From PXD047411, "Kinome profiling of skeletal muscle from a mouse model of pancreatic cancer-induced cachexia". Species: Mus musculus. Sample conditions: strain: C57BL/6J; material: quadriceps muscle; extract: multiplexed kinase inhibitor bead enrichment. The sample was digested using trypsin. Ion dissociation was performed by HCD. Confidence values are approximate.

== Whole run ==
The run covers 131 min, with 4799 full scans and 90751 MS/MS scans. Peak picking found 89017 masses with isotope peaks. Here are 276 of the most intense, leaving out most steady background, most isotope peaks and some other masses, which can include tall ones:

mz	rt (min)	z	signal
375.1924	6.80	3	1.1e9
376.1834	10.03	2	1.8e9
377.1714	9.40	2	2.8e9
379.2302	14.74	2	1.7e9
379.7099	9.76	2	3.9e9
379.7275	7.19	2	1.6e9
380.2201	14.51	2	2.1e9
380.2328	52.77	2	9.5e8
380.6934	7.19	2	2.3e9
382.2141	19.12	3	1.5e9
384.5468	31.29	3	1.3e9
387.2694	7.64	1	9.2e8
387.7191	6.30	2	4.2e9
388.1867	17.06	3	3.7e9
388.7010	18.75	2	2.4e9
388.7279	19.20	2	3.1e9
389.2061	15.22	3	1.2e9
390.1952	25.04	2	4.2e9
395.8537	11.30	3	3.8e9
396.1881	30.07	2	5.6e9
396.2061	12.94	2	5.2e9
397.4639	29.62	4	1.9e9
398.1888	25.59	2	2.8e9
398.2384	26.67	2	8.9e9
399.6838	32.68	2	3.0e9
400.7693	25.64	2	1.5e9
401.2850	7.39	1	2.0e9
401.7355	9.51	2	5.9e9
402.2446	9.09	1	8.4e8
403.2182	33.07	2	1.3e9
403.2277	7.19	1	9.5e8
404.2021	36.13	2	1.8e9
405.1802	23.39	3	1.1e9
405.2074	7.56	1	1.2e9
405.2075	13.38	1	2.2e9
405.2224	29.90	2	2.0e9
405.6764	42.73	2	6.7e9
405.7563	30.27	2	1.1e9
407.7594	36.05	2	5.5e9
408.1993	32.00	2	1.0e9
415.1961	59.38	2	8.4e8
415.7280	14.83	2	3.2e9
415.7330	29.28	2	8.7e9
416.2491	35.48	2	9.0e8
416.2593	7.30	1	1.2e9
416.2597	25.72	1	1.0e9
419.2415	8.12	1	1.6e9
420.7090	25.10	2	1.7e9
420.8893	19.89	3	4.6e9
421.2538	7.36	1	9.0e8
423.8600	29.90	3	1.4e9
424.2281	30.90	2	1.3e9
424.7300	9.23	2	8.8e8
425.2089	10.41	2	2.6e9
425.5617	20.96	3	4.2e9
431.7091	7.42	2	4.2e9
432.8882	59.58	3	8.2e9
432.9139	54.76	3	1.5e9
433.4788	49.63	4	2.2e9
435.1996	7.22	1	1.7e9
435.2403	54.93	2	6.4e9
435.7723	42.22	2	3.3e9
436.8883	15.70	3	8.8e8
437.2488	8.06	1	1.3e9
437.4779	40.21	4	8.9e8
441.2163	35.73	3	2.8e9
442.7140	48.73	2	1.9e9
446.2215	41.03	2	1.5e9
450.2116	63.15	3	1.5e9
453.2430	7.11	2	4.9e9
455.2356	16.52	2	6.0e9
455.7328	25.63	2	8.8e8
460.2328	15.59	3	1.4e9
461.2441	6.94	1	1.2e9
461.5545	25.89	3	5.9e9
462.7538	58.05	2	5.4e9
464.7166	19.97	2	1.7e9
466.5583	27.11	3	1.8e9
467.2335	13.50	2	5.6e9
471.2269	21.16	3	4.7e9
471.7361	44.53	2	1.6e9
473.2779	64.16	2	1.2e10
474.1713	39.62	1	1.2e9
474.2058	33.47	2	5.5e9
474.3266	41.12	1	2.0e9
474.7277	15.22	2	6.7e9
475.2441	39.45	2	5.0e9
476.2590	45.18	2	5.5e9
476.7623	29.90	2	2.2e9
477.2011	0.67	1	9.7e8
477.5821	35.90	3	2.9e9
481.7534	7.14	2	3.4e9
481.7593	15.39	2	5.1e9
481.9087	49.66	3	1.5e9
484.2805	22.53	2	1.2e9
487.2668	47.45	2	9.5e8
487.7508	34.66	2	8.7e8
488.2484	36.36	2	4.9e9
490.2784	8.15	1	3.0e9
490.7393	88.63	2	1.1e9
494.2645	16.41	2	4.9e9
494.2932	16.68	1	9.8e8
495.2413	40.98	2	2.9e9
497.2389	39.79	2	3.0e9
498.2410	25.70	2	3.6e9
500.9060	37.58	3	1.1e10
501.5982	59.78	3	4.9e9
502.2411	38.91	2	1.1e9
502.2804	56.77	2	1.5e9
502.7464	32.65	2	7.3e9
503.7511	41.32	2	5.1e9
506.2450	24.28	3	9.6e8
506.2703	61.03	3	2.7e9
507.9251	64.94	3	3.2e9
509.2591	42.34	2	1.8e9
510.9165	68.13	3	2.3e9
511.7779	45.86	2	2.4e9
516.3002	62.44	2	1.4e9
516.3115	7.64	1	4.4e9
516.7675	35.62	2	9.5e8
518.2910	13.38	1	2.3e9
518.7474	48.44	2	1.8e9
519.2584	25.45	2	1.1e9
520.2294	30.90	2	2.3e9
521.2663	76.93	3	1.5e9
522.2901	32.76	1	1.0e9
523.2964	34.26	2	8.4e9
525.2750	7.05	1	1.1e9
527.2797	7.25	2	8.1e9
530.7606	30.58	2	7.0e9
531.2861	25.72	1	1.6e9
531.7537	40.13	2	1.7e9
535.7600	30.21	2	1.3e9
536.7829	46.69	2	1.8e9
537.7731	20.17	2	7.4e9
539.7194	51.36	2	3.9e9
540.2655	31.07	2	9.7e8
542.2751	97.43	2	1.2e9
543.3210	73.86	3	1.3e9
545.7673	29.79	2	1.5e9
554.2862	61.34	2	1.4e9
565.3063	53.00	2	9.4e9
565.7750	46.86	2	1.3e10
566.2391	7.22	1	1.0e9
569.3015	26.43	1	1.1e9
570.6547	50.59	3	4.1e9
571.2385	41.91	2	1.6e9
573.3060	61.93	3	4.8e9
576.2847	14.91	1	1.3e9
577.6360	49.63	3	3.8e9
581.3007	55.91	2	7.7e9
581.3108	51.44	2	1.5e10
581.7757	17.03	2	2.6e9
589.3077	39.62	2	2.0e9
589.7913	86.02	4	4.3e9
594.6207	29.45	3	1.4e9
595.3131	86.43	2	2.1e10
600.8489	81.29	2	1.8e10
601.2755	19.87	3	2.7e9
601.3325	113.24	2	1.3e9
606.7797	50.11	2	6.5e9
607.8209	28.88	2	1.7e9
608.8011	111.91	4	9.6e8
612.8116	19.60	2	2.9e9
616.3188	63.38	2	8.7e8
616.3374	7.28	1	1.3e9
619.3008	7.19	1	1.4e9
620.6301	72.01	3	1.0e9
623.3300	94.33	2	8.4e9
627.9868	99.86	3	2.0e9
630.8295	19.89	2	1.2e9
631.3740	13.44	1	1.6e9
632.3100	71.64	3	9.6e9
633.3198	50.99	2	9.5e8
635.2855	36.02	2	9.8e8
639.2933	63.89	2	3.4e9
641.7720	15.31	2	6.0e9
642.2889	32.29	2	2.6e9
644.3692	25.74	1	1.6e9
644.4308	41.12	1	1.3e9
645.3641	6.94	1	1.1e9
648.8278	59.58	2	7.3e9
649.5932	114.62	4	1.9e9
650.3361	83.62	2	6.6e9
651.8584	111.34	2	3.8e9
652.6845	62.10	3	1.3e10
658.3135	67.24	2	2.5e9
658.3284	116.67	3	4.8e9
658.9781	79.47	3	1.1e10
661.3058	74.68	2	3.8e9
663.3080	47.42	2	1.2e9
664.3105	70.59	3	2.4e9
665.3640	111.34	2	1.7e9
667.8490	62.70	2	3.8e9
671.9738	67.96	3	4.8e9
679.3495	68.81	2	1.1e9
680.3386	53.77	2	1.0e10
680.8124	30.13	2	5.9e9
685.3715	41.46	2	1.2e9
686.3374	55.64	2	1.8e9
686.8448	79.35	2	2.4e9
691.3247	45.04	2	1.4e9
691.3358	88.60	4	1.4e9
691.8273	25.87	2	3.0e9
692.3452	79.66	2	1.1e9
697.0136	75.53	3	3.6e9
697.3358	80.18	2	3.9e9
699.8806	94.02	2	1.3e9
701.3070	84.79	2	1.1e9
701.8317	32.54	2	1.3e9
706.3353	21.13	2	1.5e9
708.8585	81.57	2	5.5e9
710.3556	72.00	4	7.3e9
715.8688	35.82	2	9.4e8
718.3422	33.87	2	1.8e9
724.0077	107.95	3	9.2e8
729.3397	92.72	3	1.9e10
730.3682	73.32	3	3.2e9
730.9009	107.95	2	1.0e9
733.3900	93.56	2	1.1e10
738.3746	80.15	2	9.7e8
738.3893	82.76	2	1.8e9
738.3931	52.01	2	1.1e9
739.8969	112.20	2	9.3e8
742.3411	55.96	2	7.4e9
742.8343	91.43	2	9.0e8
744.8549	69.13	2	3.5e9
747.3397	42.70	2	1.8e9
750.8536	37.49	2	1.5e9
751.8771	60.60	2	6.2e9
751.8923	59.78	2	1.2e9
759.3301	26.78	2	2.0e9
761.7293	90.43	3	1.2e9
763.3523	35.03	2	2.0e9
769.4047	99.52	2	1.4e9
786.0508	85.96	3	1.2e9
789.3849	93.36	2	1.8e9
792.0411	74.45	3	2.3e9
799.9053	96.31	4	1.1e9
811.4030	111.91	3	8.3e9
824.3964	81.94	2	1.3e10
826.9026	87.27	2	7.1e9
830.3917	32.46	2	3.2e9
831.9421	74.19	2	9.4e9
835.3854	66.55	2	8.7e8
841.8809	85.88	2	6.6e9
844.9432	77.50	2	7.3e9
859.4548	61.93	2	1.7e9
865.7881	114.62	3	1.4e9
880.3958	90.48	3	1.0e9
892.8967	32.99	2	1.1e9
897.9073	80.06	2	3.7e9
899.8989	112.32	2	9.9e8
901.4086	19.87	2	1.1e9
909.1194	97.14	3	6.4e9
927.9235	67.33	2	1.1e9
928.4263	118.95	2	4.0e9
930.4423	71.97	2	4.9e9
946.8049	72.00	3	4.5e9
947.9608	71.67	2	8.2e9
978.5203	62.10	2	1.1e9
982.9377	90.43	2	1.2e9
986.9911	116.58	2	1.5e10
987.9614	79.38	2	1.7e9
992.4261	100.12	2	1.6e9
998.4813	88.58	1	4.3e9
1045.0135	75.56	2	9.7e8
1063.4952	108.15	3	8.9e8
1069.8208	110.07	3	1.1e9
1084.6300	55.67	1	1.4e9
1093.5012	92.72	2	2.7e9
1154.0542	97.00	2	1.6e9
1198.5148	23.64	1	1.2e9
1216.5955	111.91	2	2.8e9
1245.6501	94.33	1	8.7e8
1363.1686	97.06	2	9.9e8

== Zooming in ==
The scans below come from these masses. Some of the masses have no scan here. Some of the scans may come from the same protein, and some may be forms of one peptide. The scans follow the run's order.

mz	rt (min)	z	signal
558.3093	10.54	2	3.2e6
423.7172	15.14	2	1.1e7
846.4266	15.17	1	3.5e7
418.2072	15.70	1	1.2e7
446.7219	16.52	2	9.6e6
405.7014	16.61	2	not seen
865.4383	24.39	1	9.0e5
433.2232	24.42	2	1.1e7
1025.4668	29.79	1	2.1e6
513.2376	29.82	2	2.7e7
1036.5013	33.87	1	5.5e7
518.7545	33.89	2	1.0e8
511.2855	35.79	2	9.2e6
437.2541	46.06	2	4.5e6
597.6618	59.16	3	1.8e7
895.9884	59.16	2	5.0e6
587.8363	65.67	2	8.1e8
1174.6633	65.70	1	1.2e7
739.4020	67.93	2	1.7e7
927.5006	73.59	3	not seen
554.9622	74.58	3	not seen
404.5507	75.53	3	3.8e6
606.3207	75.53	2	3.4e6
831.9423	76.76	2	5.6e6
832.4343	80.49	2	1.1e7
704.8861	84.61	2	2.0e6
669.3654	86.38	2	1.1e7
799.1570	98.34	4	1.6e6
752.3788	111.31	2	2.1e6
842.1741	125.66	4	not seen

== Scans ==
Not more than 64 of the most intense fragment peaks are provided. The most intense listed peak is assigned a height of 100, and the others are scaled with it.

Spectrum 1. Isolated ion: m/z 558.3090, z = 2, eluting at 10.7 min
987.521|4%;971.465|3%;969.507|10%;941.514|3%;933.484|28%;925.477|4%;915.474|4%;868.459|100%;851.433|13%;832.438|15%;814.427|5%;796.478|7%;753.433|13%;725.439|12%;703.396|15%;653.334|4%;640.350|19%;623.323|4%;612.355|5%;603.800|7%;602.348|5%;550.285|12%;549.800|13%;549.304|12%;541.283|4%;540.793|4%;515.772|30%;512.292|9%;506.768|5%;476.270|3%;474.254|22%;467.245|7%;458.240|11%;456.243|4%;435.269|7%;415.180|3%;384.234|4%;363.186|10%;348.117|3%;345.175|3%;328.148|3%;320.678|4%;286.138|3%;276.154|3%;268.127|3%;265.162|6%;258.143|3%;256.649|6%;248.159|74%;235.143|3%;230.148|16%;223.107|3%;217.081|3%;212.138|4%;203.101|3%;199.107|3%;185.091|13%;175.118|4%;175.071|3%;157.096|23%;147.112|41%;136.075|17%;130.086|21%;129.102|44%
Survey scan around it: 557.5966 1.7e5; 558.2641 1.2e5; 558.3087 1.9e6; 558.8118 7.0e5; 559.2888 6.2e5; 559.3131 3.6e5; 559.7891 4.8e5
Assignments: y1+ at 147.112; y2+ at 248.159; y3+ at 363.186; y4+ at 476.270; b3+ at 384.234; b4+ at 512.292; b4++ at 256.649; b5+ at 640.350; b5++ at 320.678; b6+ at 753.433; b7+ at 868.459; b8+ at 969.507; y1-H2O+ at 129.102; y1-NH3+ at 130.086; y2-H2O+ at 230.148; y3-H2O+ at 345.175; b5-NH3+ at 623.323; b7-NH3+ at 851.433; a5+ at 612.355; a6+ at 725.439; a8+ at 941.514; p-H2O++ at 549.304; p-NH3++ at 549.800; internal DT at 217.081
Shortlist: {"RINQQLDTK": "almost certain, 99%"}

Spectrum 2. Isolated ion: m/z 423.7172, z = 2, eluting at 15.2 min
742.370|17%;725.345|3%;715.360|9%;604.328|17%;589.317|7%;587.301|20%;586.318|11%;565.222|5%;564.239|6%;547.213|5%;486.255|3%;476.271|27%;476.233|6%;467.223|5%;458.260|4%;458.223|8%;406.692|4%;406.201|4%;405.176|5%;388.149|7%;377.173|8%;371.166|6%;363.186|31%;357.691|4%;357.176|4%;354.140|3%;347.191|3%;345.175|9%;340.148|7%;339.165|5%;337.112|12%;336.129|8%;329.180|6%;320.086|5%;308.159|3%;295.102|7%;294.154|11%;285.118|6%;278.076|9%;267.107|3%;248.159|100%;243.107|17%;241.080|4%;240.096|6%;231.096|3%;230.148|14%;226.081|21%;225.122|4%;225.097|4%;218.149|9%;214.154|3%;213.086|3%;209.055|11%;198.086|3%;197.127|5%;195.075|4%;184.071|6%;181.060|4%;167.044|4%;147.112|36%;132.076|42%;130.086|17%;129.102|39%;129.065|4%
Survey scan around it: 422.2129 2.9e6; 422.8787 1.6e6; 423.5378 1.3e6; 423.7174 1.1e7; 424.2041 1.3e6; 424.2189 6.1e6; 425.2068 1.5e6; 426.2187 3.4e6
Against scan 1, this peptide measures about 269.18 Da lighter. The peaks in common include scan 1's y1+, y2+, y3+ and y4+. Shifted by that mass: that scan's b4+ to 243.107 (b2+ here), b5+ to 371.166 (b3+ here).
Assignments: y1+ at 147.112; y2+ at 248.159; y3+ at 363.186; y4+ at 476.271; y5+ at 604.328; b2+ at 243.107; b3+ at 371.166; y1-H2O+ at 129.102; y1-NH3+ at 130.086; y2-H2O+ at 230.148; y3-H2O+ at 345.175; y4-H2O+ at 458.260; y5-H2O+ at 586.318; y5-NH3+ at 587.301; y5-NH3++ at 294.154; y6-NH3+ at 715.360; y6-H2O++ at 357.691; b2-H2O+ at 225.097; b2-NH3+ at 226.081; b3-NH3+ at 354.140; b4-NH3+ at 467.223; internal QLD at 357.176; internal QLDT at 458.223
Shortlist: {"NQQLDTK": "almost certain, 99%"}

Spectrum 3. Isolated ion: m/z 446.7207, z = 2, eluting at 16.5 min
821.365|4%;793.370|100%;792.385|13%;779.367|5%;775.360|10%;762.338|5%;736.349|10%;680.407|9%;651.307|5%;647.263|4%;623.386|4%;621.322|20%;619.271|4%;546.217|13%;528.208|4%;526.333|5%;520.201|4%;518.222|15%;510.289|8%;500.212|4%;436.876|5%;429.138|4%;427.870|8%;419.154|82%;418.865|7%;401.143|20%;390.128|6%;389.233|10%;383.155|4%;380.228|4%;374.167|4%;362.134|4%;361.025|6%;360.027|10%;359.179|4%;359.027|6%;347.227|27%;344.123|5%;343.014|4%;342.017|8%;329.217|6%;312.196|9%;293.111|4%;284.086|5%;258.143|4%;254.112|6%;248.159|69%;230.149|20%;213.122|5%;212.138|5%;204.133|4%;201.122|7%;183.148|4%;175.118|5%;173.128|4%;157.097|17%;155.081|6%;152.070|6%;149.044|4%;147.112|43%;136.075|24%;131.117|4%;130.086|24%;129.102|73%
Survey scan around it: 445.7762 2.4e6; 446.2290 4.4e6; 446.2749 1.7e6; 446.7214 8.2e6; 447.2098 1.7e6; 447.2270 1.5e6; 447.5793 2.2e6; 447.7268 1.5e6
Assignments: y1+ at 147.112; y2+ at 248.159; y3+ at 347.227; y4+ at 510.289; y6+ at 736.349; y7+ at 793.370; b2+ at 157.097; b3+ at 254.112; b4+ at 383.155; b5+ at 546.217; y1-NH3+ at 130.086; y2-H2O+ at 230.149; y3-H2O+ at 329.217; y5-H2O+ at 621.322; y7-H2O+ at 775.360; b5-H2O+ at 528.208; a2+ at 129.102; a5+ at 518.222; internal VT-CO at 173.128; internal VT at 201.122; internal GN(-nh3)E at 284.086; internal EY at 293.111; internal N(-nh3)EY at 390.128; immonium Y at 136.075
Shortlist: {"VGN(-nh3)EYVTK": "more likely than not, 75%", "anything else": "less likely, 25%"}

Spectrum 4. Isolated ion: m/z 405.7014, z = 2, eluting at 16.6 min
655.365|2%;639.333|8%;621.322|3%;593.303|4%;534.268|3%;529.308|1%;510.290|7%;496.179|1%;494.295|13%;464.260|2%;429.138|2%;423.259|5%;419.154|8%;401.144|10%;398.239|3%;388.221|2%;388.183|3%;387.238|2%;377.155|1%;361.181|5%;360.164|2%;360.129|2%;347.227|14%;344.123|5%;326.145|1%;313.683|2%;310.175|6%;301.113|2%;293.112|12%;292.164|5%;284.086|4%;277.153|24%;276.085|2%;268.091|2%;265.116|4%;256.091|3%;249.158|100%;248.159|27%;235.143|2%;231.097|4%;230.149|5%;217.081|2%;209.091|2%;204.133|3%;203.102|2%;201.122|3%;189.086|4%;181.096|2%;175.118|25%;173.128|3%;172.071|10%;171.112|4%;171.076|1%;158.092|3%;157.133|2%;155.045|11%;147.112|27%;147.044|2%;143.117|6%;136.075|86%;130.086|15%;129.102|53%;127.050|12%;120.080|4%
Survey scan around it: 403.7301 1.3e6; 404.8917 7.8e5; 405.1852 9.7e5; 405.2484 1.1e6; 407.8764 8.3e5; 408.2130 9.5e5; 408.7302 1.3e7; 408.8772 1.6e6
Assignments: y1+ at 147.112; y2+ at 248.159; y3+ at 347.227; y4+ at 510.290; y5+ at 639.333; b2+ at 172.071; b3+ at 301.113; y1-H2O+ at 129.102; y1-NH3+ at 130.086; y2-H2O+ at 230.149; y5-H2O+ at 621.322; b2-NH3+ at 155.045; b3-NH3+ at 284.086; immonium Y at 136.075
Shortlist: {"GNEYVTK": "almost certain, 98%"}

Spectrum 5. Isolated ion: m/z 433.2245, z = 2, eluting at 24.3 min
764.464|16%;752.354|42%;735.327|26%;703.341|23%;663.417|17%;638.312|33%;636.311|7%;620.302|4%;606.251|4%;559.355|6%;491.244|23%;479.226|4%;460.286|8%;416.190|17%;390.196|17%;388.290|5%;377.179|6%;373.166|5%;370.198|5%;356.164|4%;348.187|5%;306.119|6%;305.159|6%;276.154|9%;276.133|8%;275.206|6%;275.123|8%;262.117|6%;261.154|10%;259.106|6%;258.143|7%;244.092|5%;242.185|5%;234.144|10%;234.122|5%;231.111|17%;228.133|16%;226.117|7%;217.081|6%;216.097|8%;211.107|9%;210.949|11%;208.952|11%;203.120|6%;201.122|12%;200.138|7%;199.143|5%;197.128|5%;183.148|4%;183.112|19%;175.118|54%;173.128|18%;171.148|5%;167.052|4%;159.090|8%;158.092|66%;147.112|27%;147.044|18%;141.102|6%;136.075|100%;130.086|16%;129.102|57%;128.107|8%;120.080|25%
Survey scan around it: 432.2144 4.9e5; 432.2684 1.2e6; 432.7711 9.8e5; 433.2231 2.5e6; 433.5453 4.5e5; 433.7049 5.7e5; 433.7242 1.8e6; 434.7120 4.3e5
Assignments: y1+ at 147.112; y2+ at 276.154; y3+ at 390.196; y4+ at 491.244; y5+ at 638.312; y6+ at 752.354; b2+ at 228.133; y1-H2O+ at 129.102; y1-NH3+ at 130.086; y2-H2O+ at 258.143; y5-H2O+ at 620.302; y6-NH3+ at 735.327; b2-NH3+ at 211.107; a2+ at 200.138; immonium F at 120.080
Shortlist: {"INFTNEK": "almost certain, 99%"}

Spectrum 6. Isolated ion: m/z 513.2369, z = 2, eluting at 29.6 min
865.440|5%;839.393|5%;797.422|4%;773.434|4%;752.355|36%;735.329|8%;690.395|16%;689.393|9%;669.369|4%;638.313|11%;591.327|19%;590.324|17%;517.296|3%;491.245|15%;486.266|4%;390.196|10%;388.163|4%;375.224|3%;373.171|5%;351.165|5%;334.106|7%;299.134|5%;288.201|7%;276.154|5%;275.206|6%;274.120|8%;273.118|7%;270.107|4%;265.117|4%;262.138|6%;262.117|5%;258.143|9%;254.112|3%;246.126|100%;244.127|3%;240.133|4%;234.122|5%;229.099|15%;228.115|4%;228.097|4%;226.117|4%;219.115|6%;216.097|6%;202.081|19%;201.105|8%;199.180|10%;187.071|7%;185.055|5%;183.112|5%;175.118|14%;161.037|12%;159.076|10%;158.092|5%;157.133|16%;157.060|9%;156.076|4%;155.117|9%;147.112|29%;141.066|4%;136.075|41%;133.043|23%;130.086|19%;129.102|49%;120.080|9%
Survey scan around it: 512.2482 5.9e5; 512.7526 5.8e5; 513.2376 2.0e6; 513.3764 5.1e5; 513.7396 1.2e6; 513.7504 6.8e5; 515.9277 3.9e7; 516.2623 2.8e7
Relative to scan 5, the neutral mass is about 160.02 Da heavier. The peaks in common include scan 5's y1+, y2+, y3+, y4+, y5+ and y6+. Shifted by that mass: that scan's b2+ to 388.163 (b3+ here).
Assignments: y1+ at 147.112; y2+ at 276.154; y3+ at 390.196; y4+ at 491.245; y4++ at 246.126; y5+ at 638.313; y6+ at 752.355; y7+ at 865.440; b2+ at 274.120; b3+ at 388.163; y1-H2O+ at 129.102; y1-NH3+ at 130.086; y2-H2O+ at 258.143; y3-NH3+ at 373.171; y6-NH3+ at 735.329; a1+ at 133.043; internal TN at 216.097; internal NF-CO at 234.122; internal NF at 262.117; immonium F at 120.080
Shortlist: {"C(cam)INFTNEK": "almost certain, 99%"}

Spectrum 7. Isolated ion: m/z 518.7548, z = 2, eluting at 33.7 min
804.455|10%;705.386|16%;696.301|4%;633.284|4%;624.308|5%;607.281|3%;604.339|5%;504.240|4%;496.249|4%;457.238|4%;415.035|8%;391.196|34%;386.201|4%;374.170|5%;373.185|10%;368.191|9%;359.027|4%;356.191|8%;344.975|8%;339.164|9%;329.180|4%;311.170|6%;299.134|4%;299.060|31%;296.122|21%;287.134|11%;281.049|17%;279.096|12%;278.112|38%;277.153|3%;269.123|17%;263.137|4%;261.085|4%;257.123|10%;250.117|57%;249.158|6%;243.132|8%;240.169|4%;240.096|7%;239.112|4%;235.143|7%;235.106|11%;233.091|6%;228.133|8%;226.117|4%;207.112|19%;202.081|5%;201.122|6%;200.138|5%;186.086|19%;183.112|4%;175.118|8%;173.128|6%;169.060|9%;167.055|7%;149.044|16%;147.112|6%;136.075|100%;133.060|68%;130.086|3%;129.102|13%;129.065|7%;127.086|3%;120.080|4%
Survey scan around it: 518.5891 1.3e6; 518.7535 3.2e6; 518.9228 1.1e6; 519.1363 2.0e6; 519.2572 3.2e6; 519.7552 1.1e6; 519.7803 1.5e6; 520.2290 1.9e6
Assignments: y1+ at 133.060; y2+ at 296.122; b2+ at 186.086; b3+ at 287.134; b4+ at 386.201; y2-H2O+ at 278.112; y2-NH3+ at 279.096; b2-NH3+ at 169.060; b3-H2O+ at 269.123; b4-H2O+ at 368.191; b5-H2O+ at 496.249; b6-H2O+ at 624.308; internal QTV-H2O at 311.170; internal QTV at 329.180; internal VQQ at 356.191; internal QVY at 391.196; internal QTVQ at 457.238; immonium Y at 136.075
Shortlist: {"GQTVQQVYN": "almost certain, 99%"}

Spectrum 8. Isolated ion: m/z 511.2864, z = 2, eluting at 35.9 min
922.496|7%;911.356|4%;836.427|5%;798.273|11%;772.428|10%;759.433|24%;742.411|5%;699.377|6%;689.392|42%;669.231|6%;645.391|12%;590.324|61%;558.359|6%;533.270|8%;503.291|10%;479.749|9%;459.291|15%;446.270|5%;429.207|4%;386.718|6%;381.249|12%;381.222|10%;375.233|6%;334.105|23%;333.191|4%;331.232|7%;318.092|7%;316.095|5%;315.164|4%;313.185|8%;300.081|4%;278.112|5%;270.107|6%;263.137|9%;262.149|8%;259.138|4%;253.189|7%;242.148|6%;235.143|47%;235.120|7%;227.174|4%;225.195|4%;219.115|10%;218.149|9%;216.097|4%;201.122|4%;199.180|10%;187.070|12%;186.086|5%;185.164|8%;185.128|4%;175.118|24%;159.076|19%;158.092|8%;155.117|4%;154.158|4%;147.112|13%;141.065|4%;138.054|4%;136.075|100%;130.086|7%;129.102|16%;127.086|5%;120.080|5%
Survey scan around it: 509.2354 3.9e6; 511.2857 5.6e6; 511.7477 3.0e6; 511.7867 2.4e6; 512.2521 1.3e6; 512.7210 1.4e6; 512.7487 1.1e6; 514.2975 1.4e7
Assignments: y1+ at 147.112; y2+ at 218.149; y3+ at 331.232; y5+ at 459.291; y6+ at 558.359; y7+ at 645.391; y8+ at 759.433; y9+ at 922.496; b2+ at 263.137; y1-H2O+ at 129.102; y1-NH3+ at 130.086; y2-NH3+ at 201.122; y8-NH3+ at 742.411; a2+ at 235.143; internal GAL at 242.148; internal GALA at 313.185; internal SVGA at 315.164; immonium Y at 136.075
Shortlist: {"VYNSVGALAK": "almost certain, 99%"}

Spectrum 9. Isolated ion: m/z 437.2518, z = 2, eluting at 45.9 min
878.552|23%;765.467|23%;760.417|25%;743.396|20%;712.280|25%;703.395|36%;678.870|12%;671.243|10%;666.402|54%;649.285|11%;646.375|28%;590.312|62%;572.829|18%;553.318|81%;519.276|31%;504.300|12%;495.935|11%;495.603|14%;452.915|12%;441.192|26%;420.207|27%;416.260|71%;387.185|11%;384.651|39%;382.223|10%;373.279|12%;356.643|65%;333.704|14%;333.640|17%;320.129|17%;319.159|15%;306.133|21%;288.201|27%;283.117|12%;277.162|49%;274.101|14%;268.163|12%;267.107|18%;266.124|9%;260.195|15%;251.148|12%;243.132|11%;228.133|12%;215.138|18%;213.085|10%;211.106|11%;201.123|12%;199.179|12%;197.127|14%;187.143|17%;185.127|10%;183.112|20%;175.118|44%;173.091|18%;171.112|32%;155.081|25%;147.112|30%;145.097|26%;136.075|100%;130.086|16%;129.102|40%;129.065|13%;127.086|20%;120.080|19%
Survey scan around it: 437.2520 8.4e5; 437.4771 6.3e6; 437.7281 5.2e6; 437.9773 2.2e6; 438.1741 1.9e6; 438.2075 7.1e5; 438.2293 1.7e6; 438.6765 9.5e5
Assignments: y1+ at 147.112; y2+ at 260.195; y3+ at 373.279; y6+ at 646.375; y7+ at 760.417; b2+ at 228.133; y1-H2O+ at 129.102; y1-NH3+ at 130.086; y7-NH3+ at 743.396; b2-NH3+ at 211.106
Shortlist: {"LNSADLLK": "highly likely, 85%", "anything else": "less likely, 15%"}

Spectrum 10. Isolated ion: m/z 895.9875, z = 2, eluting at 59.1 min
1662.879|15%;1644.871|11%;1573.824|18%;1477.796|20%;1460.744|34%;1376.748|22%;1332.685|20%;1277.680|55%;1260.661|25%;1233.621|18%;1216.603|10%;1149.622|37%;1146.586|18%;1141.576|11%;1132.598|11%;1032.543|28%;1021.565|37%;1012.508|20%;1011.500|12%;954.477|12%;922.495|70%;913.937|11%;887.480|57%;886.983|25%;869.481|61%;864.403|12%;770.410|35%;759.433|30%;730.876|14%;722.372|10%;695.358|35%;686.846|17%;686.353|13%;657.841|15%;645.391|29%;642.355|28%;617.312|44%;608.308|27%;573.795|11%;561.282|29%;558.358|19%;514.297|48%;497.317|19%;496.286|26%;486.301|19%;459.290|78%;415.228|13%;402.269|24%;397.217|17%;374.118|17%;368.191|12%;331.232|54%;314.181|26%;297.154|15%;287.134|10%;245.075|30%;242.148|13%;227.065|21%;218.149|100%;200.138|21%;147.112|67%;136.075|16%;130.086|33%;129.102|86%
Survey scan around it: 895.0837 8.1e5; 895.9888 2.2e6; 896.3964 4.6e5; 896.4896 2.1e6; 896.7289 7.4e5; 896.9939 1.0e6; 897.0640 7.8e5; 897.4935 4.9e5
Compared with scan 8, this peptide measures about 769.40 Da heavier. Recurring here: that scan's y1+, y2+, y3+, y5+, y6+, y7+, y8+ and y9+. Moved by the same mass: that scan's b2+ to 1032.543 (b9+ here).
Assignments: y1+ at 147.112; y2+ at 218.149; y3+ at 331.232; y4+ at 402.269; y5+ at 459.290; y6+ at 558.358; y7+ at 645.391; y8+ at 759.433; y9+ at 922.495; y10+ at 1021.565; y11+ at 1149.622; y12+ at 1277.680; y13+ at 1376.748; y14+ at 1477.796; y16+ at 1662.879; b3+ at 314.181; b4+ at 415.228; b5+ at 514.297; b6+ at 642.355; b7+ at 770.410; b8+ at 869.481; b9+ at 1032.543; b10+ at 1146.586; b10++ at 573.795; b11+ at 1233.621; b11++ at 617.312; b12+ at 1332.685; b13++ at 695.358; b14+ at 1460.744; b14++ at 730.876; b15+ at 1573.824; b16+ at 1644.871; y1-H2O+ at 129.102; y1-NH3+ at 130.086; y2-H2O+ at 200.138; y11-NH3+ at 1132.598; y12-NH3+ at 1260.661; b3-NH3+ at 297.154; b4-H2O+ at 397.217; b5-H2O+ at 496.286; b11-H2O++ at 608.308; b12-H2O++ at 657.841; b13-H2O++ at 686.353; b13-NH3++ at 686.846; a5+ at 486.301; p-H2O++ at 886.983; p-NH3++ at 887.480; internal GAL at 242.148; internal GQT at 287.134; immonium Y at 136.075
Shortlist: {"KGQTVQQVYNSVGALAK": "almost certain, 99%"}

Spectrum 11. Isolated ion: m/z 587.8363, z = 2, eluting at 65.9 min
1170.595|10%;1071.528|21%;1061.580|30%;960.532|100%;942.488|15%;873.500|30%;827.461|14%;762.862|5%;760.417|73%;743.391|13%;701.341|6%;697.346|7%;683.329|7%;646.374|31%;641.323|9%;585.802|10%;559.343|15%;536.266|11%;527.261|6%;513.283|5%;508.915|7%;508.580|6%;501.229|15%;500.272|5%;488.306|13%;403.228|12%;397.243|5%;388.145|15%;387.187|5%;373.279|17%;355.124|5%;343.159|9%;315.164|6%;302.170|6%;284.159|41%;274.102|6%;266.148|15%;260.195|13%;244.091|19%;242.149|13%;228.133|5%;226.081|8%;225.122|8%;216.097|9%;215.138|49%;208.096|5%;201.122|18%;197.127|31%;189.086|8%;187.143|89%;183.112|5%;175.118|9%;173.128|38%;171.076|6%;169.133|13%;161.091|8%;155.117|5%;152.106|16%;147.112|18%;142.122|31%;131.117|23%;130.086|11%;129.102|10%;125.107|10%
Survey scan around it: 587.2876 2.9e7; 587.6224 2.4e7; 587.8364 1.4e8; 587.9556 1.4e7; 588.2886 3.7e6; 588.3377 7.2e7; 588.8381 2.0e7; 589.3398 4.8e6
Against scan 9, the neutral mass is about 301.17 Da heavier. Shared peaks include scan 9's y1+, y2+, y3+, y6+ and y7+.
Assignments: y1+ at 147.112; y2+ at 260.195; y3+ at 373.279; y4+ at 488.306; y5+ at 559.343; y6+ at 646.374; y7+ at 760.417; y8+ at 873.500; y9+ at 960.532; y10+ at 1061.580; b2+ at 215.138; b3+ at 302.170; y1-H2O+ at 129.102; y1-NH3+ at 130.086; y7-NH3+ at 743.391; b2-H2O+ at 197.127; b3-H2O+ at 284.159; b4-H2O+ at 397.243; a2+ at 187.143; internal TS-CO at 161.091; internal TS-H2O at 171.076; internal SL-CO at 173.128; internal SL-H2O at 183.112; internal TS at 189.086; internal SL at 201.122; internal LN at 228.133; internal SAD at 274.102; internal SLN at 315.164; internal SADL at 387.187; internal NSAD at 388.145
Shortlist: {"LTSLNSADLLK": "almost certain, 99%"}

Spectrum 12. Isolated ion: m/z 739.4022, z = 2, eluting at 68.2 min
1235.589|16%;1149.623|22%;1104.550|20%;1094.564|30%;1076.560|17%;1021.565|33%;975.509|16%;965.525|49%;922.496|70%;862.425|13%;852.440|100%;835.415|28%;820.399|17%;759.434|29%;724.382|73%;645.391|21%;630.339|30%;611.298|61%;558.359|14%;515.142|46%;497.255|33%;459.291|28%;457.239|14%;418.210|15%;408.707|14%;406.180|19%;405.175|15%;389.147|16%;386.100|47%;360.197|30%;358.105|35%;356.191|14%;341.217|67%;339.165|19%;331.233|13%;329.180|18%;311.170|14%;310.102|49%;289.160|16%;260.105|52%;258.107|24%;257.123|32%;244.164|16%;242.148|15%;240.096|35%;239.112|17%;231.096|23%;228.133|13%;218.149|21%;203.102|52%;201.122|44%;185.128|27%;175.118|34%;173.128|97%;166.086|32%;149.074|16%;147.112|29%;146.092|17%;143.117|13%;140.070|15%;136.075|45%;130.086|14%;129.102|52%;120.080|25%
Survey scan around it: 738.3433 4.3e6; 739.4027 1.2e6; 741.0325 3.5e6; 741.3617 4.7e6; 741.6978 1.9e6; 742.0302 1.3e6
Against scan 10, this peptide measures about 313.17 Da lighter. The peaks in common include scan 10's y3+, y5+, y6+, y7+, y8+, y9+, y10+ and y11+. Moved by the same mass: scan 10's b5+ to 201.122 (b2+ here), b6+ to 329.180 (b3+ here), b7+ to 457.239 (b4+ here).
Assignments: y1+ at 147.112; y2+ at 218.149; y3+ at 331.233; y5+ at 459.291; y6+ at 558.359; y7+ at 645.391; y8+ at 759.434; y9+ at 922.496; y10+ at 1021.565; y11+ at 1149.623; b2+ at 201.122; b3+ at 329.180; b4+ at 457.239; y1-H2O+ at 129.102; y1-NH3+ at 130.086; y12-H2O++ at 630.339; b3-H2O+ at 311.170; a2+ at 173.128; internal VGA at 228.133; internal GAL at 242.148; internal VGAL at 341.217; internal VQQ at 356.191; immonium Y at 136.075
Shortlist: {"TVQQVYNSVGALAK": "almost certain, 99%"}

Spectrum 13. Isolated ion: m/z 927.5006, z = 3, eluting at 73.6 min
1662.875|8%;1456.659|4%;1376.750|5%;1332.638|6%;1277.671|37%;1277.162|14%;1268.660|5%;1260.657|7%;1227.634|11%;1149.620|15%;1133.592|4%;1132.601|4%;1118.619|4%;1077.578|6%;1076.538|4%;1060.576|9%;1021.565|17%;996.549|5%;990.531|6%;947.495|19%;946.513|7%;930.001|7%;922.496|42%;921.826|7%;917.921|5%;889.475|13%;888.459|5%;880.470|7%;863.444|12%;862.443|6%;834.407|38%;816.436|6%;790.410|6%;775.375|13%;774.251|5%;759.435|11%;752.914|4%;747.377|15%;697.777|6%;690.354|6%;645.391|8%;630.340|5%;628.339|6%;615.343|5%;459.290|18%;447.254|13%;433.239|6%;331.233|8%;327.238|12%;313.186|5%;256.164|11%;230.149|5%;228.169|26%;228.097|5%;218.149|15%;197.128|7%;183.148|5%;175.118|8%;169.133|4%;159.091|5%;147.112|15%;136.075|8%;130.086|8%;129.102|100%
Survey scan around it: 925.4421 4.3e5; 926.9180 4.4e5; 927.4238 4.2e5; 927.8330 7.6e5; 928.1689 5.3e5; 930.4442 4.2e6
Against scan 10, the neutral mass is about 989.52 Da heavier. Recurring here: that scan's y7+, y8+, y9+, y10+, y11+, y12+, y13+ and y16+.
Assignments: y1+ at 147.112; y2+ at 218.149; y3+ at 331.233; y5+ at 459.290; y5++ at 230.149; y7+ at 645.391; y8+ at 759.435; y9+ at 922.496; y10+ at 1021.565; y11+ at 1149.620; y12+ at 1277.671; y13+ at 1376.750; y16+ at 1662.875; y18++ at 946.513; y20++ at 1077.578; y23++ at 1227.634; y24++ at 1277.162; b2+ at 228.169; b3+ at 327.238; b7+ at 790.410; b8+ at 889.475; b9+ at 990.531; b10+ at 1118.619; b15++ at 816.436; b16++ at 880.470; b17++ at 930.001; y1-H2O+ at 129.102; y1-NH3+ at 130.086; y11-NH3+ at 1132.601; y12-NH3+ at 1260.657; y12-H2O++ at 630.340; y21-NH3++ at 1133.592; y24-NH3++ at 1268.660; p-NH3+++ at 921.826; internal ALA at 256.164; internal GALA at 313.186; immonium Y at 136.075
Shortlist: {"VKVGNEYVTKGQTVQQVYNSVGALAK": "almost certain, 99%"}

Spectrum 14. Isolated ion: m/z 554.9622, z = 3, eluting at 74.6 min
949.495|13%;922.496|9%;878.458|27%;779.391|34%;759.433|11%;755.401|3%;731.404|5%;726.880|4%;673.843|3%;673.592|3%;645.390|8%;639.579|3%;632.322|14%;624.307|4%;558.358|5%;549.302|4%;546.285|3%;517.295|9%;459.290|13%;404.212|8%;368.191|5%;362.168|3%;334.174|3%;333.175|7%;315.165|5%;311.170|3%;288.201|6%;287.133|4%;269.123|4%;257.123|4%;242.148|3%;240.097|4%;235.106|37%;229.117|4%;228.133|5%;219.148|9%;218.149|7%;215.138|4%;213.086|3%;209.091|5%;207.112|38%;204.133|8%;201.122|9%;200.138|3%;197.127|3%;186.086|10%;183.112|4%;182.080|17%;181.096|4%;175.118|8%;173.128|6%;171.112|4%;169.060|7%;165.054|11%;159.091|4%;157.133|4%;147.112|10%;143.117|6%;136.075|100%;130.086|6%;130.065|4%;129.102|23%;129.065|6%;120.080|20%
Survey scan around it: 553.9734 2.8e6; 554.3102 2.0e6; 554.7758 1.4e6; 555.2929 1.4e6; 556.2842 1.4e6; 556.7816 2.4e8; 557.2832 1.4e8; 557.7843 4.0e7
Relative to scan 10, this peptide measures about 128.10 Da lighter. Recurring here: scan 10's y1+, y2+, y5+, y6+, y7+, y8+ and y9+. Moved by the same mass: that scan's b3+ to 186.086 (b2+ here), b4+ to 287.133 (b3+ here).
Assignments: y1+ at 147.112; y2+ at 218.149; y5+ at 459.290; y6+ at 558.358; y7+ at 645.390; y8+ at 759.433; y9+ at 922.496; b2+ at 186.086; b3+ at 287.133; y1-H2O+ at 129.102; y1-NH3+ at 130.086; y2-H2O+ at 200.138; y2-NH3+ at 201.122; b2-NH3+ at 169.060; b3-H2O+ at 269.123; b4-H2O+ at 368.191; b6-H2O+ at 624.307; internal VGA at 228.133; internal GAL at 242.148; internal SVGA at 315.165; immonium Y at 136.075
Shortlist: {"GQTVQQVYNSVGALAK": "almost certain, 99%"}

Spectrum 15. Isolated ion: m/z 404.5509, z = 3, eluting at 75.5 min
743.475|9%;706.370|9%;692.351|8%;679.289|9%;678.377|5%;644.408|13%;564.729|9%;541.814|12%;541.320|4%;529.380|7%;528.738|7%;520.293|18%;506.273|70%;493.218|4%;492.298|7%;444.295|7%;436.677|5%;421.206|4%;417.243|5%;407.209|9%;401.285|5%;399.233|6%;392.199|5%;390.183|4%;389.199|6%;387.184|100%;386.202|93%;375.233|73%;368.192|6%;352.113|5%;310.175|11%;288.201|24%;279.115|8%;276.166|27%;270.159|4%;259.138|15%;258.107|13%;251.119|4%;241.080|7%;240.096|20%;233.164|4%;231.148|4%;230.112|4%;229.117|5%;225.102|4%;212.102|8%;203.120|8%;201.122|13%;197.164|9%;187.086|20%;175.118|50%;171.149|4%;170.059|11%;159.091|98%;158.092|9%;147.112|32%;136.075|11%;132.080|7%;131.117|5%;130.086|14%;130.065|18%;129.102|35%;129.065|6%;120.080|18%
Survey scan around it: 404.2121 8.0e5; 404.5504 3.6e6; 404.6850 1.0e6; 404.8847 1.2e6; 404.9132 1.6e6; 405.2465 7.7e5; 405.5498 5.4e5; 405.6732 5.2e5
Assignments: y1+ at 175.118; y2+ at 276.166; y3+ at 375.233; y4+ at 506.273; y5+ at 692.351; b3+ at 407.209; b4+ at 520.293; b5+ at 706.370; y1-NH3+ at 158.092; y2-NH3+ at 259.138; b3-H2O+ at 389.199; b3-NH3+ at 390.183; a4+ at 492.298; a5+ at 678.377; internal MFL at 392.199; immonium F at 120.080; immonium W at 159.091
Shortlist: {"KMFLWMVTR": "almost certain, 99%"}

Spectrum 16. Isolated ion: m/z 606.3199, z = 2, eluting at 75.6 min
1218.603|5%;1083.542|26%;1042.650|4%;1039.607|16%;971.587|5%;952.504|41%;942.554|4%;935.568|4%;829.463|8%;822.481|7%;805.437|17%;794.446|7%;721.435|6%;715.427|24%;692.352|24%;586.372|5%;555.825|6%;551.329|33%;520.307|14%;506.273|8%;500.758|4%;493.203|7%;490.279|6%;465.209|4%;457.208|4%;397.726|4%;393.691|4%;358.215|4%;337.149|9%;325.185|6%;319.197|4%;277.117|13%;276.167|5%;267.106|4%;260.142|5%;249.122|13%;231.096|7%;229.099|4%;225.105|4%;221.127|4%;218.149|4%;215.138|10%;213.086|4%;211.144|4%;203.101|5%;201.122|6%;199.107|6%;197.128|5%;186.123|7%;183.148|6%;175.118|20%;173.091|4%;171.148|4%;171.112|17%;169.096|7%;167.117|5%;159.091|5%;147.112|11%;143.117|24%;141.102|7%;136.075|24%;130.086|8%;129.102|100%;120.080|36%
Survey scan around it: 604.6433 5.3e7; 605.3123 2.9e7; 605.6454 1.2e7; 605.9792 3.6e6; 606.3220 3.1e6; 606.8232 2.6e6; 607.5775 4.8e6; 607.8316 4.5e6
Same neutral mass as scan 15, at another charge and at about the same time. Recurring here: scan 15's y1+, y2+, y4+ and y5+.
Assignments: y1+ at 175.118; y2+ at 276.167; y4+ at 506.273; y5+ at 692.352; y6+ at 805.437; y7+ at 952.504; y8+ at 1083.542; b2+ at 260.142; immonium F at 120.080; immonium W at 159.091
Shortlist: {"KMFLWMVTR": "almost certain, 99%"}

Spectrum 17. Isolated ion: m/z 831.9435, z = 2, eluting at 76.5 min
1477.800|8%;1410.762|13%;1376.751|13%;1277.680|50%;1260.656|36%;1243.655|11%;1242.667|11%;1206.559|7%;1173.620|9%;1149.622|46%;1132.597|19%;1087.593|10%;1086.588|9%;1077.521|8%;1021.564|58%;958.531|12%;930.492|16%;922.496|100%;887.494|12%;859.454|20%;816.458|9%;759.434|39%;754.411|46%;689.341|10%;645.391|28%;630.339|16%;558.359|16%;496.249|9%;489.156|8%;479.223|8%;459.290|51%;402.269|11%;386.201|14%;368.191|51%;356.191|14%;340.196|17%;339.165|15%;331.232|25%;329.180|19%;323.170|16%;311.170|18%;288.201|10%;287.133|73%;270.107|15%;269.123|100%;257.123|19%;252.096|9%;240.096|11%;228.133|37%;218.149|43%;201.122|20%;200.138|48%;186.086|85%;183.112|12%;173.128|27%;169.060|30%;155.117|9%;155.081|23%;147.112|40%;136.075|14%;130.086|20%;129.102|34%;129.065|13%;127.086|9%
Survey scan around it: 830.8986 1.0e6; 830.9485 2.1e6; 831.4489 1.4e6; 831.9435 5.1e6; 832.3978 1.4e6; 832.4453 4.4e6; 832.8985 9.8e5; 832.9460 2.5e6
The same neutral mass as scan 14, in a different charge state, but 2 min later. Shared peaks include scan 14's b3+, y1+, y2+, y5+, y6+, y7+, y8+ and y9+.
Assignments: y1+ at 147.112; y2+ at 218.149; y3+ at 331.232; y4+ at 402.269; y5+ at 459.290; y6+ at 558.359; y7+ at 645.391; y8+ at 759.434; y9+ at 922.496; y10+ at 1021.564; y11+ at 1149.622; y12+ at 1277.680; y13+ at 1376.751; y14+ at 1477.800; b2+ at 186.086; b3+ at 287.133; b4+ at 386.201; y1-H2O+ at 129.102; y1-NH3+ at 130.086; y2-H2O+ at 200.138; y2-NH3+ at 201.122; y11-NH3+ at 1132.597; y12-NH3+ at 1260.656; y12-H2O++ at 630.339; b2-NH3+ at 169.060; b3-H2O+ at 269.123; b3-NH3+ at 270.107; b4-H2O+ at 368.191; b5-H2O+ at 496.249; internal GA at 129.065; internal VQ at 228.133; internal QQ at 257.123; internal QTV-H2O at 311.170; internal QTV at 329.180; internal VQQ at 356.191; immonium Y at 136.075
Shortlist: {"GQTVQQVYNSVGALAK": "almost certain, 99%"}

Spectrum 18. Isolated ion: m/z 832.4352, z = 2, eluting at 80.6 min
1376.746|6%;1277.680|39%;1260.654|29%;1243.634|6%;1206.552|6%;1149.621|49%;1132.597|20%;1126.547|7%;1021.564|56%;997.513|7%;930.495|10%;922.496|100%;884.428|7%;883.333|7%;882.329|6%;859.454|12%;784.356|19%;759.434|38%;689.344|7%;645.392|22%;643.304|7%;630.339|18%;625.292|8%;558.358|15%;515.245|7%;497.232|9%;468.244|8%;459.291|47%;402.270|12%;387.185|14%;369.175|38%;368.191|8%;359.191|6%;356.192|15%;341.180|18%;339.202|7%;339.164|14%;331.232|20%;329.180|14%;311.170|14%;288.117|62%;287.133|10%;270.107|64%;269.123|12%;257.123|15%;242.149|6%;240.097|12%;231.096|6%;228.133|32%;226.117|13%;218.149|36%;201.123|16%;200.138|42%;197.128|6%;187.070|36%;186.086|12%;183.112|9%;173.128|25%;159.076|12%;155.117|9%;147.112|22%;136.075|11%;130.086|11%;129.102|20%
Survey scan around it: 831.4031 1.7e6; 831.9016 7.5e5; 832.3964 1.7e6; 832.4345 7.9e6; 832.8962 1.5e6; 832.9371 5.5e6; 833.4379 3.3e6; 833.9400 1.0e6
Relative to scan 17, the neutral mass is about 0.98 Da heavier. Shared peaks include scan 17's y6+, y7+, y8+, y9+, y10+, y11+, y12+ and y13+. Moved by the same mass: that scan's b2+ to 187.070, b3+ to 288.117, b4+ to 387.185.
Assignments: y1+ at 147.112; y2+ at 218.149; y3+ at 331.232; y4+ at 402.270; y5+ at 459.291; y6+ at 558.358; y7+ at 645.392; y8+ at 759.434; y9+ at 922.496; y10+ at 1021.564; y11+ at 1149.621; y12+ at 1277.680; y13+ at 1376.746; b2+ at 187.070; b3+ at 288.117; b4+ at 387.185; b5+ at 515.245; b6+ at 643.304; y1-H2O+ at 129.102; y1-NH3+ at 130.086; y2-H2O+ at 200.138; y2-NH3+ at 201.123; y11-NH3+ at 1132.597; y12-NH3+ at 1260.654; y12-H2O++ at 630.339; b3-H2O+ at 270.107; b4-H2O+ at 369.175; b5-H2O+ at 497.232; b6-H2O+ at 625.292; a2+ at 159.076; a4+ at 359.191; internal VQ at 228.133; internal Q(deam)T at 231.096; internal GAL at 242.149; internal QQ at 257.123; internal TVQ-H2O at 311.170; internal TVQ at 329.180; internal VQQ at 356.192; immonium Y at 136.075
Shortlist: {"GQ(deam)TVQQVYNSVGALAK": "almost certain, 98%"}

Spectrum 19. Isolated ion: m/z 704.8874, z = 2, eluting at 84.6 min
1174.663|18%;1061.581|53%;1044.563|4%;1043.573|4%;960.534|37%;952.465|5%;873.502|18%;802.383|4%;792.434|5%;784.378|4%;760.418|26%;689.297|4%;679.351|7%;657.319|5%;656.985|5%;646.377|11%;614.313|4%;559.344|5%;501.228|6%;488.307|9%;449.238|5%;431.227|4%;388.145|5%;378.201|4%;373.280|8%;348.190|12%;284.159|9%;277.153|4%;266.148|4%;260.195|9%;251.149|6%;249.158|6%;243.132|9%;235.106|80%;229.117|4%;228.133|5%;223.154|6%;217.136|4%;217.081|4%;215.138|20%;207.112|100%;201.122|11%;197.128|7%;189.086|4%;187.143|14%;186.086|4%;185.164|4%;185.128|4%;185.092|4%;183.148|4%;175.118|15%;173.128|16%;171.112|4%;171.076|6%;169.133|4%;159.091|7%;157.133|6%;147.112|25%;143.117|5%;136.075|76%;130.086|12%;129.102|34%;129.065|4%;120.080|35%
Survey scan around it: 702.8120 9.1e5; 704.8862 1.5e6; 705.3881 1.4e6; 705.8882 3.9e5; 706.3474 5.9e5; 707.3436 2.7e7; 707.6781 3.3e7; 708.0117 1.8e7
Relative to scan 11, this peptide measures about 234.10 Da heavier. Recurring here: that scan's y3+, y4+, y5+, y6+, y7+, y8+, y9+ and y10+. Moved by the same mass: scan 11's b2+ to 449.238 (b4+ here).
Assignments: y1+ at 147.112; y2+ at 260.195; y3+ at 373.280; y4+ at 488.307; y5+ at 559.344; y6+ at 646.377; y7+ at 760.418; y8+ at 873.502; y9+ at 960.534; y10+ at 1061.581; y11+ at 1174.663; b2+ at 235.106; b3+ at 348.190; b4+ at 449.238; y1-H2O+ at 129.102; y1-NH3+ at 130.086; y10-H2O+ at 1043.573; y10-NH3+ at 1044.563; b4-H2O+ at 431.227; a2+ at 207.112; internal TS-H2O at 171.076; internal SL-CO at 173.128; internal LT-CO at 187.143; internal TS at 189.086; internal LT-H2O at 197.128; internal SL at 201.122; internal LT at 215.138; internal LN at 228.133; internal DL at 229.117; internal YL-CO at 249.158; internal YL at 277.153; internal YLT at 378.201; internal NSAD at 388.145; immonium Y at 136.075
Shortlist: {"AYLTSLNSADLLK": "almost certain, 99%"}

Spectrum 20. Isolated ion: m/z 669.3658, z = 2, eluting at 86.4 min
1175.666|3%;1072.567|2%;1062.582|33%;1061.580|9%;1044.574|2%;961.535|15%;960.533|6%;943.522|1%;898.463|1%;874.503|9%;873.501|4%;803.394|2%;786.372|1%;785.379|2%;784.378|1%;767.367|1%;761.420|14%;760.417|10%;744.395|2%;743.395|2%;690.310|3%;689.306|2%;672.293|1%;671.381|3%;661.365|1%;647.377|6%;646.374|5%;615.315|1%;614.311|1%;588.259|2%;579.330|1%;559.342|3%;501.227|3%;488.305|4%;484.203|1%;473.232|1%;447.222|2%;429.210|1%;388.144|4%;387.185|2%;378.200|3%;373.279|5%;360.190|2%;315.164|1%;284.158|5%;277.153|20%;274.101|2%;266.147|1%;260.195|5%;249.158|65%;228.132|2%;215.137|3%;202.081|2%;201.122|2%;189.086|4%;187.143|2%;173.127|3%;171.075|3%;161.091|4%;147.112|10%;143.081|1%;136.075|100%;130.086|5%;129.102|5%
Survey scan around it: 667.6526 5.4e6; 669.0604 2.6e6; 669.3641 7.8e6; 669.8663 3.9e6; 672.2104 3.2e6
Against scan 19, this peptide measures about 71.04 Da lighter. Recurring here: that scan's y3+, y4+, y5+, y6+, y7+, y8+, y9+ and y10+. Shifted by that mass: scan 19's b3+ to 277.153 (b2+ here), b4+ to 378.200 (b3+ here).
Assignments: y1+ at 147.112; y2+ at 260.195; y3+ at 373.279; y4+ at 488.305; y5+ at 559.342; y6+ at 646.374; y7+ at 760.417; y8+ at 873.501; y9+ at 960.533; y10+ at 1061.580; b2+ at 277.153; b3+ at 378.200; y1-H2O+ at 129.102; y1-NH3+ at 130.086; y7-NH3+ at 743.395; b3-H2O+ at 360.190; b4-H2O+ at 447.222; a2+ at 249.158; internal TS-CO at 161.091; internal TS-H2O at 171.075; internal SL-CO at 173.127; internal LT-CO at 187.143; internal TS at 189.086; internal SL at 201.122; internal NS at 202.081; internal LT at 215.137; internal LN at 228.132; internal SAD at 274.101; internal SLN at 315.164; internal SADL at 387.185; internal NSAD at 388.144; immonium Y at 136.075
Shortlist: {"YLTSLNSADLLK": "almost certain, 99%"}

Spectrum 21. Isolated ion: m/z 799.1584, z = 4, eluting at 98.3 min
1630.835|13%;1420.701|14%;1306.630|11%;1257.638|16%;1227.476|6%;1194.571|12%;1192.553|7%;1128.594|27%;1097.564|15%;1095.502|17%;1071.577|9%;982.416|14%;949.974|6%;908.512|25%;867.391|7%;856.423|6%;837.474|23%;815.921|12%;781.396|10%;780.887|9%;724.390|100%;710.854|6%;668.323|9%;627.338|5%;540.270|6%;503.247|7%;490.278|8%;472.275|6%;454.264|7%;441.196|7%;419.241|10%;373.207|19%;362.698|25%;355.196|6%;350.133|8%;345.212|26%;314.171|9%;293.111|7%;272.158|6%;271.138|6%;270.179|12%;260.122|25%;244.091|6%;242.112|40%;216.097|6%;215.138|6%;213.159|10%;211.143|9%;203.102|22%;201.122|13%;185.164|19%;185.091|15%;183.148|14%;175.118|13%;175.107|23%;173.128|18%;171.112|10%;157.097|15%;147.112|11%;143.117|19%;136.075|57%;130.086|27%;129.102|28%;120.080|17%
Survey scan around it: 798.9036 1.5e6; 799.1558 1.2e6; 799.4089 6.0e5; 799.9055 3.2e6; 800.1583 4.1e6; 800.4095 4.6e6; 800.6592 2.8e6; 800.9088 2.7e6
Assignments: y1+ at 147.112; y7+ at 856.423; y10+ at 1097.564; y14++ at 780.887; b2+ at 157.097; b3+ at 271.138; y1-NH3+ at 130.086; y17-NH3++ at 949.974; a2+ at 129.102; immonium Y at 136.075; y14++ iso1 at 781.396
Shortlist: {"VGNEYVTKGQTVQQVYNSVGALAKSMYEK picked at isotope +2": "about even, 55%", "anything else": "about even, 45%"}

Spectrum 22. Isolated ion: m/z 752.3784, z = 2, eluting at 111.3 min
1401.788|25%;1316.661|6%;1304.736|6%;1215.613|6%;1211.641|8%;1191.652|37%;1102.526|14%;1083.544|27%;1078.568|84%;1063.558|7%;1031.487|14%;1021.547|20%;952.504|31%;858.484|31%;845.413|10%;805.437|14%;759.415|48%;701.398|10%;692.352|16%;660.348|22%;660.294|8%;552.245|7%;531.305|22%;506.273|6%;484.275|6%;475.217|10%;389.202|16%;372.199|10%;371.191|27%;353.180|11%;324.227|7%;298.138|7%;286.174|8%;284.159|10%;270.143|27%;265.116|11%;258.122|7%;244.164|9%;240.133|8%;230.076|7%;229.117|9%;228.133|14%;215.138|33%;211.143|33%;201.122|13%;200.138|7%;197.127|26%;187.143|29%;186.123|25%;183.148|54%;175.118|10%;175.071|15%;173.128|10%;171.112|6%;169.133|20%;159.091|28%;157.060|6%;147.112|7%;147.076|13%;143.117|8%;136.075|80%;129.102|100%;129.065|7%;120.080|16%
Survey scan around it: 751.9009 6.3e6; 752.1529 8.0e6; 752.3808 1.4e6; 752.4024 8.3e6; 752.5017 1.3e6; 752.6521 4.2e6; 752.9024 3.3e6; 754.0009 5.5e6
Compared with scan 15, the neutral mass is about 292.11 Da heavier. Recurring here: that scan's y1+, y4+ and y5+.
Assignments: y1+ at 175.118; y4+ at 506.273; y5+ at 692.352; y6+ at 805.437; y7+ at 952.504; y8+ at 1083.544; y9+ at 1211.641; b4+ at 552.245; a2+ at 265.116; immonium F at 120.080; immonium Y at 136.075; immonium W at 159.091
Shortlist: {"YEKMFLWMVTR": "highly likely, 95%"}

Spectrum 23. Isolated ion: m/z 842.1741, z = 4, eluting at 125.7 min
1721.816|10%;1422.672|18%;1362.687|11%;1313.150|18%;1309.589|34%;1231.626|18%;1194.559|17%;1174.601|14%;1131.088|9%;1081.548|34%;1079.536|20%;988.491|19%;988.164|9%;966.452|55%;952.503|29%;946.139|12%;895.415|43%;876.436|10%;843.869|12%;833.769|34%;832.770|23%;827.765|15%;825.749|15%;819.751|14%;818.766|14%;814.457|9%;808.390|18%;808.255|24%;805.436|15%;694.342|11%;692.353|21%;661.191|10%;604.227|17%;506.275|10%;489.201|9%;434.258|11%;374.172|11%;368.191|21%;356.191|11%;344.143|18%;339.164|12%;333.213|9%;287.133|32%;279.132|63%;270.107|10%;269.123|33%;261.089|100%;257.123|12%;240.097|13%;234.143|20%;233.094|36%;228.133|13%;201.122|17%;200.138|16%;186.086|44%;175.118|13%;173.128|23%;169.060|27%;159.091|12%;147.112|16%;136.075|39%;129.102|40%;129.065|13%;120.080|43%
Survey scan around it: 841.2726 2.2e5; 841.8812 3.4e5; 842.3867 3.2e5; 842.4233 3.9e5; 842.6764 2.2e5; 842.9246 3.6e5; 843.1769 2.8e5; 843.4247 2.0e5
Against scan 22, this peptide measures about 1861.93 Da heavier. The peaks in common include scan 22's y1+, y4+, y5+, y6+ and y7+.
Assignments: y1+ at 175.118; y4+ at 506.275; y5+ at 692.353; y6+ at 805.436; y7+ at 952.503; y13+ at 1721.816; y18++ at 1081.548; y19++ at 1131.088; y20++ at 1174.601; y21++ at 1231.626; y22++ at 1313.150; y23++ at 1362.687; b2+ at 186.086; b3+ at 287.133; b2-NH3+ at 169.060; b3-H2O+ at 269.123; b3-NH3+ at 270.107; b4-H2O+ at 368.191; internal VGA at 228.133; internal VQQ at 356.191; immonium F at 120.080; immonium Y at 136.075; immonium W at 159.091
Shortlist: {"GQTVQQVYNSVGALAKSMYEKMFLWMVTR": "almost certain, 99%"}
Further peaks fit a co-eluting peptide: MEIDDLASNMETVSK/2 at m/z 841.88, with y1+ at 147.112; y2+ at 234.143; b2+ at 261.089; y3+ at 333.213; b3+ at 374.172; y4+ at 434.258; b4+ at 489.201; b5+ at 604.227; y6+ at 694.342; y7+ at 808.390; y8+ at 895.415; y9+ at 966.452; y10+ at 1079.536; y11+ at 1194.559; y12+ at 1309.589; y13+ at 1422.672

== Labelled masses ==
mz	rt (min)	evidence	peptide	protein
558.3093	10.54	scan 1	RINQQLDTK	Myh4 (or a close relative)
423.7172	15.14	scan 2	NQQLDTK	Myh4 (or a close relative)
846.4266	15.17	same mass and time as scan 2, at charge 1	NQQLDTK	Myh4 (or a close relative)
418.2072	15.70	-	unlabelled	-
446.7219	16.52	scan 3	VGN(-nh3)EYVTK (uncertain)	Myh4 (or a close relative), if the peptide is right
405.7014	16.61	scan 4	GNEYVTK	Myh4 (or a close relative)
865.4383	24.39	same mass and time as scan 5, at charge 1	INFTNEK	Myh4 (or a close relative)
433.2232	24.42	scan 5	INFTNEK	Myh4 (or a close relative)
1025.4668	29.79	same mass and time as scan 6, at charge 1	C(cam)INFTNEK	Myh4 (or a close relative)
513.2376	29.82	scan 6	C(cam)INFTNEK	Myh4 (or a close relative)
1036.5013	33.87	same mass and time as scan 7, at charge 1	GQTVQQVYN	Myh4 (or a close relative)
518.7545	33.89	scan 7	GQTVQQVYN	Myh4 (or a close relative)
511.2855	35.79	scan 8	VYNSVGALAK	Myh4 (or a close relative)
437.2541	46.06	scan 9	LNSADLLK	Myh4 (or a close relative)
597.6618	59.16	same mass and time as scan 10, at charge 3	KGQTVQQVYNSVGALAK	Myh4 (or a close relative)
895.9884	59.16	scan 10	KGQTVQQVYNSVGALAK	Myh4 (or a close relative)
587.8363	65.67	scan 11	LTSLNSADLLK	Myh4
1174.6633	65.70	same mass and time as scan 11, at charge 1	LTSLNSADLLK	Myh4
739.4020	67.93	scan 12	TVQQVYNSVGALAK	Myh4 (or a close relative)
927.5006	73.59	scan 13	VKVGNEYVTKGQTVQQVYNSVGALAK	Myh4 (or a close relative)
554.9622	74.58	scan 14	GQTVQQVYNSVGALAK	Myh4 (or a close relative)
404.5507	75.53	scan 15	KMFLWMVTR	Myh4 (or a close relative)
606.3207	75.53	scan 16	KMFLWMVTR	Myh4 (or a close relative)
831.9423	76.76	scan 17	GQTVQQVYNSVGALAK	Myh4 (or a close relative)
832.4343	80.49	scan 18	GQ(deam)TVQQVYNSVGALAK	Myh4 (or a close relative)
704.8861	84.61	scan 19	AYLTSLNSADLLK	Myh4
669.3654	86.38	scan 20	YLTSLNSADLLK	Myh4
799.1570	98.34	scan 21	VGNEYVTKGQTVQQVYNSVGALAKSMYEK picked at isotope +2 (uncertain)	Myh4, if the peptide is right
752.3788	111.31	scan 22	YEKMFLWMVTR	Myh4 (or a close relative)
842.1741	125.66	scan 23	GQTVQQVYNSVGALAKSMYEKMFLWMVTR	Myh4

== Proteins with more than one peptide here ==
- Scans 1, 2, 4, 5, 6, 7, 8, 9, 10, 11, 12, 13, 14, 15, 16, 17, 18, 19, 20, 22 and 23: 18 peptides of Myosin-4 (Myh4, Q5SX39). These scans cover residues 388-400, 407-453 and 480-487 of its 1939 residues. 14 of the peptides could also come from a close relative. Scans 3 and 21 may belong here too.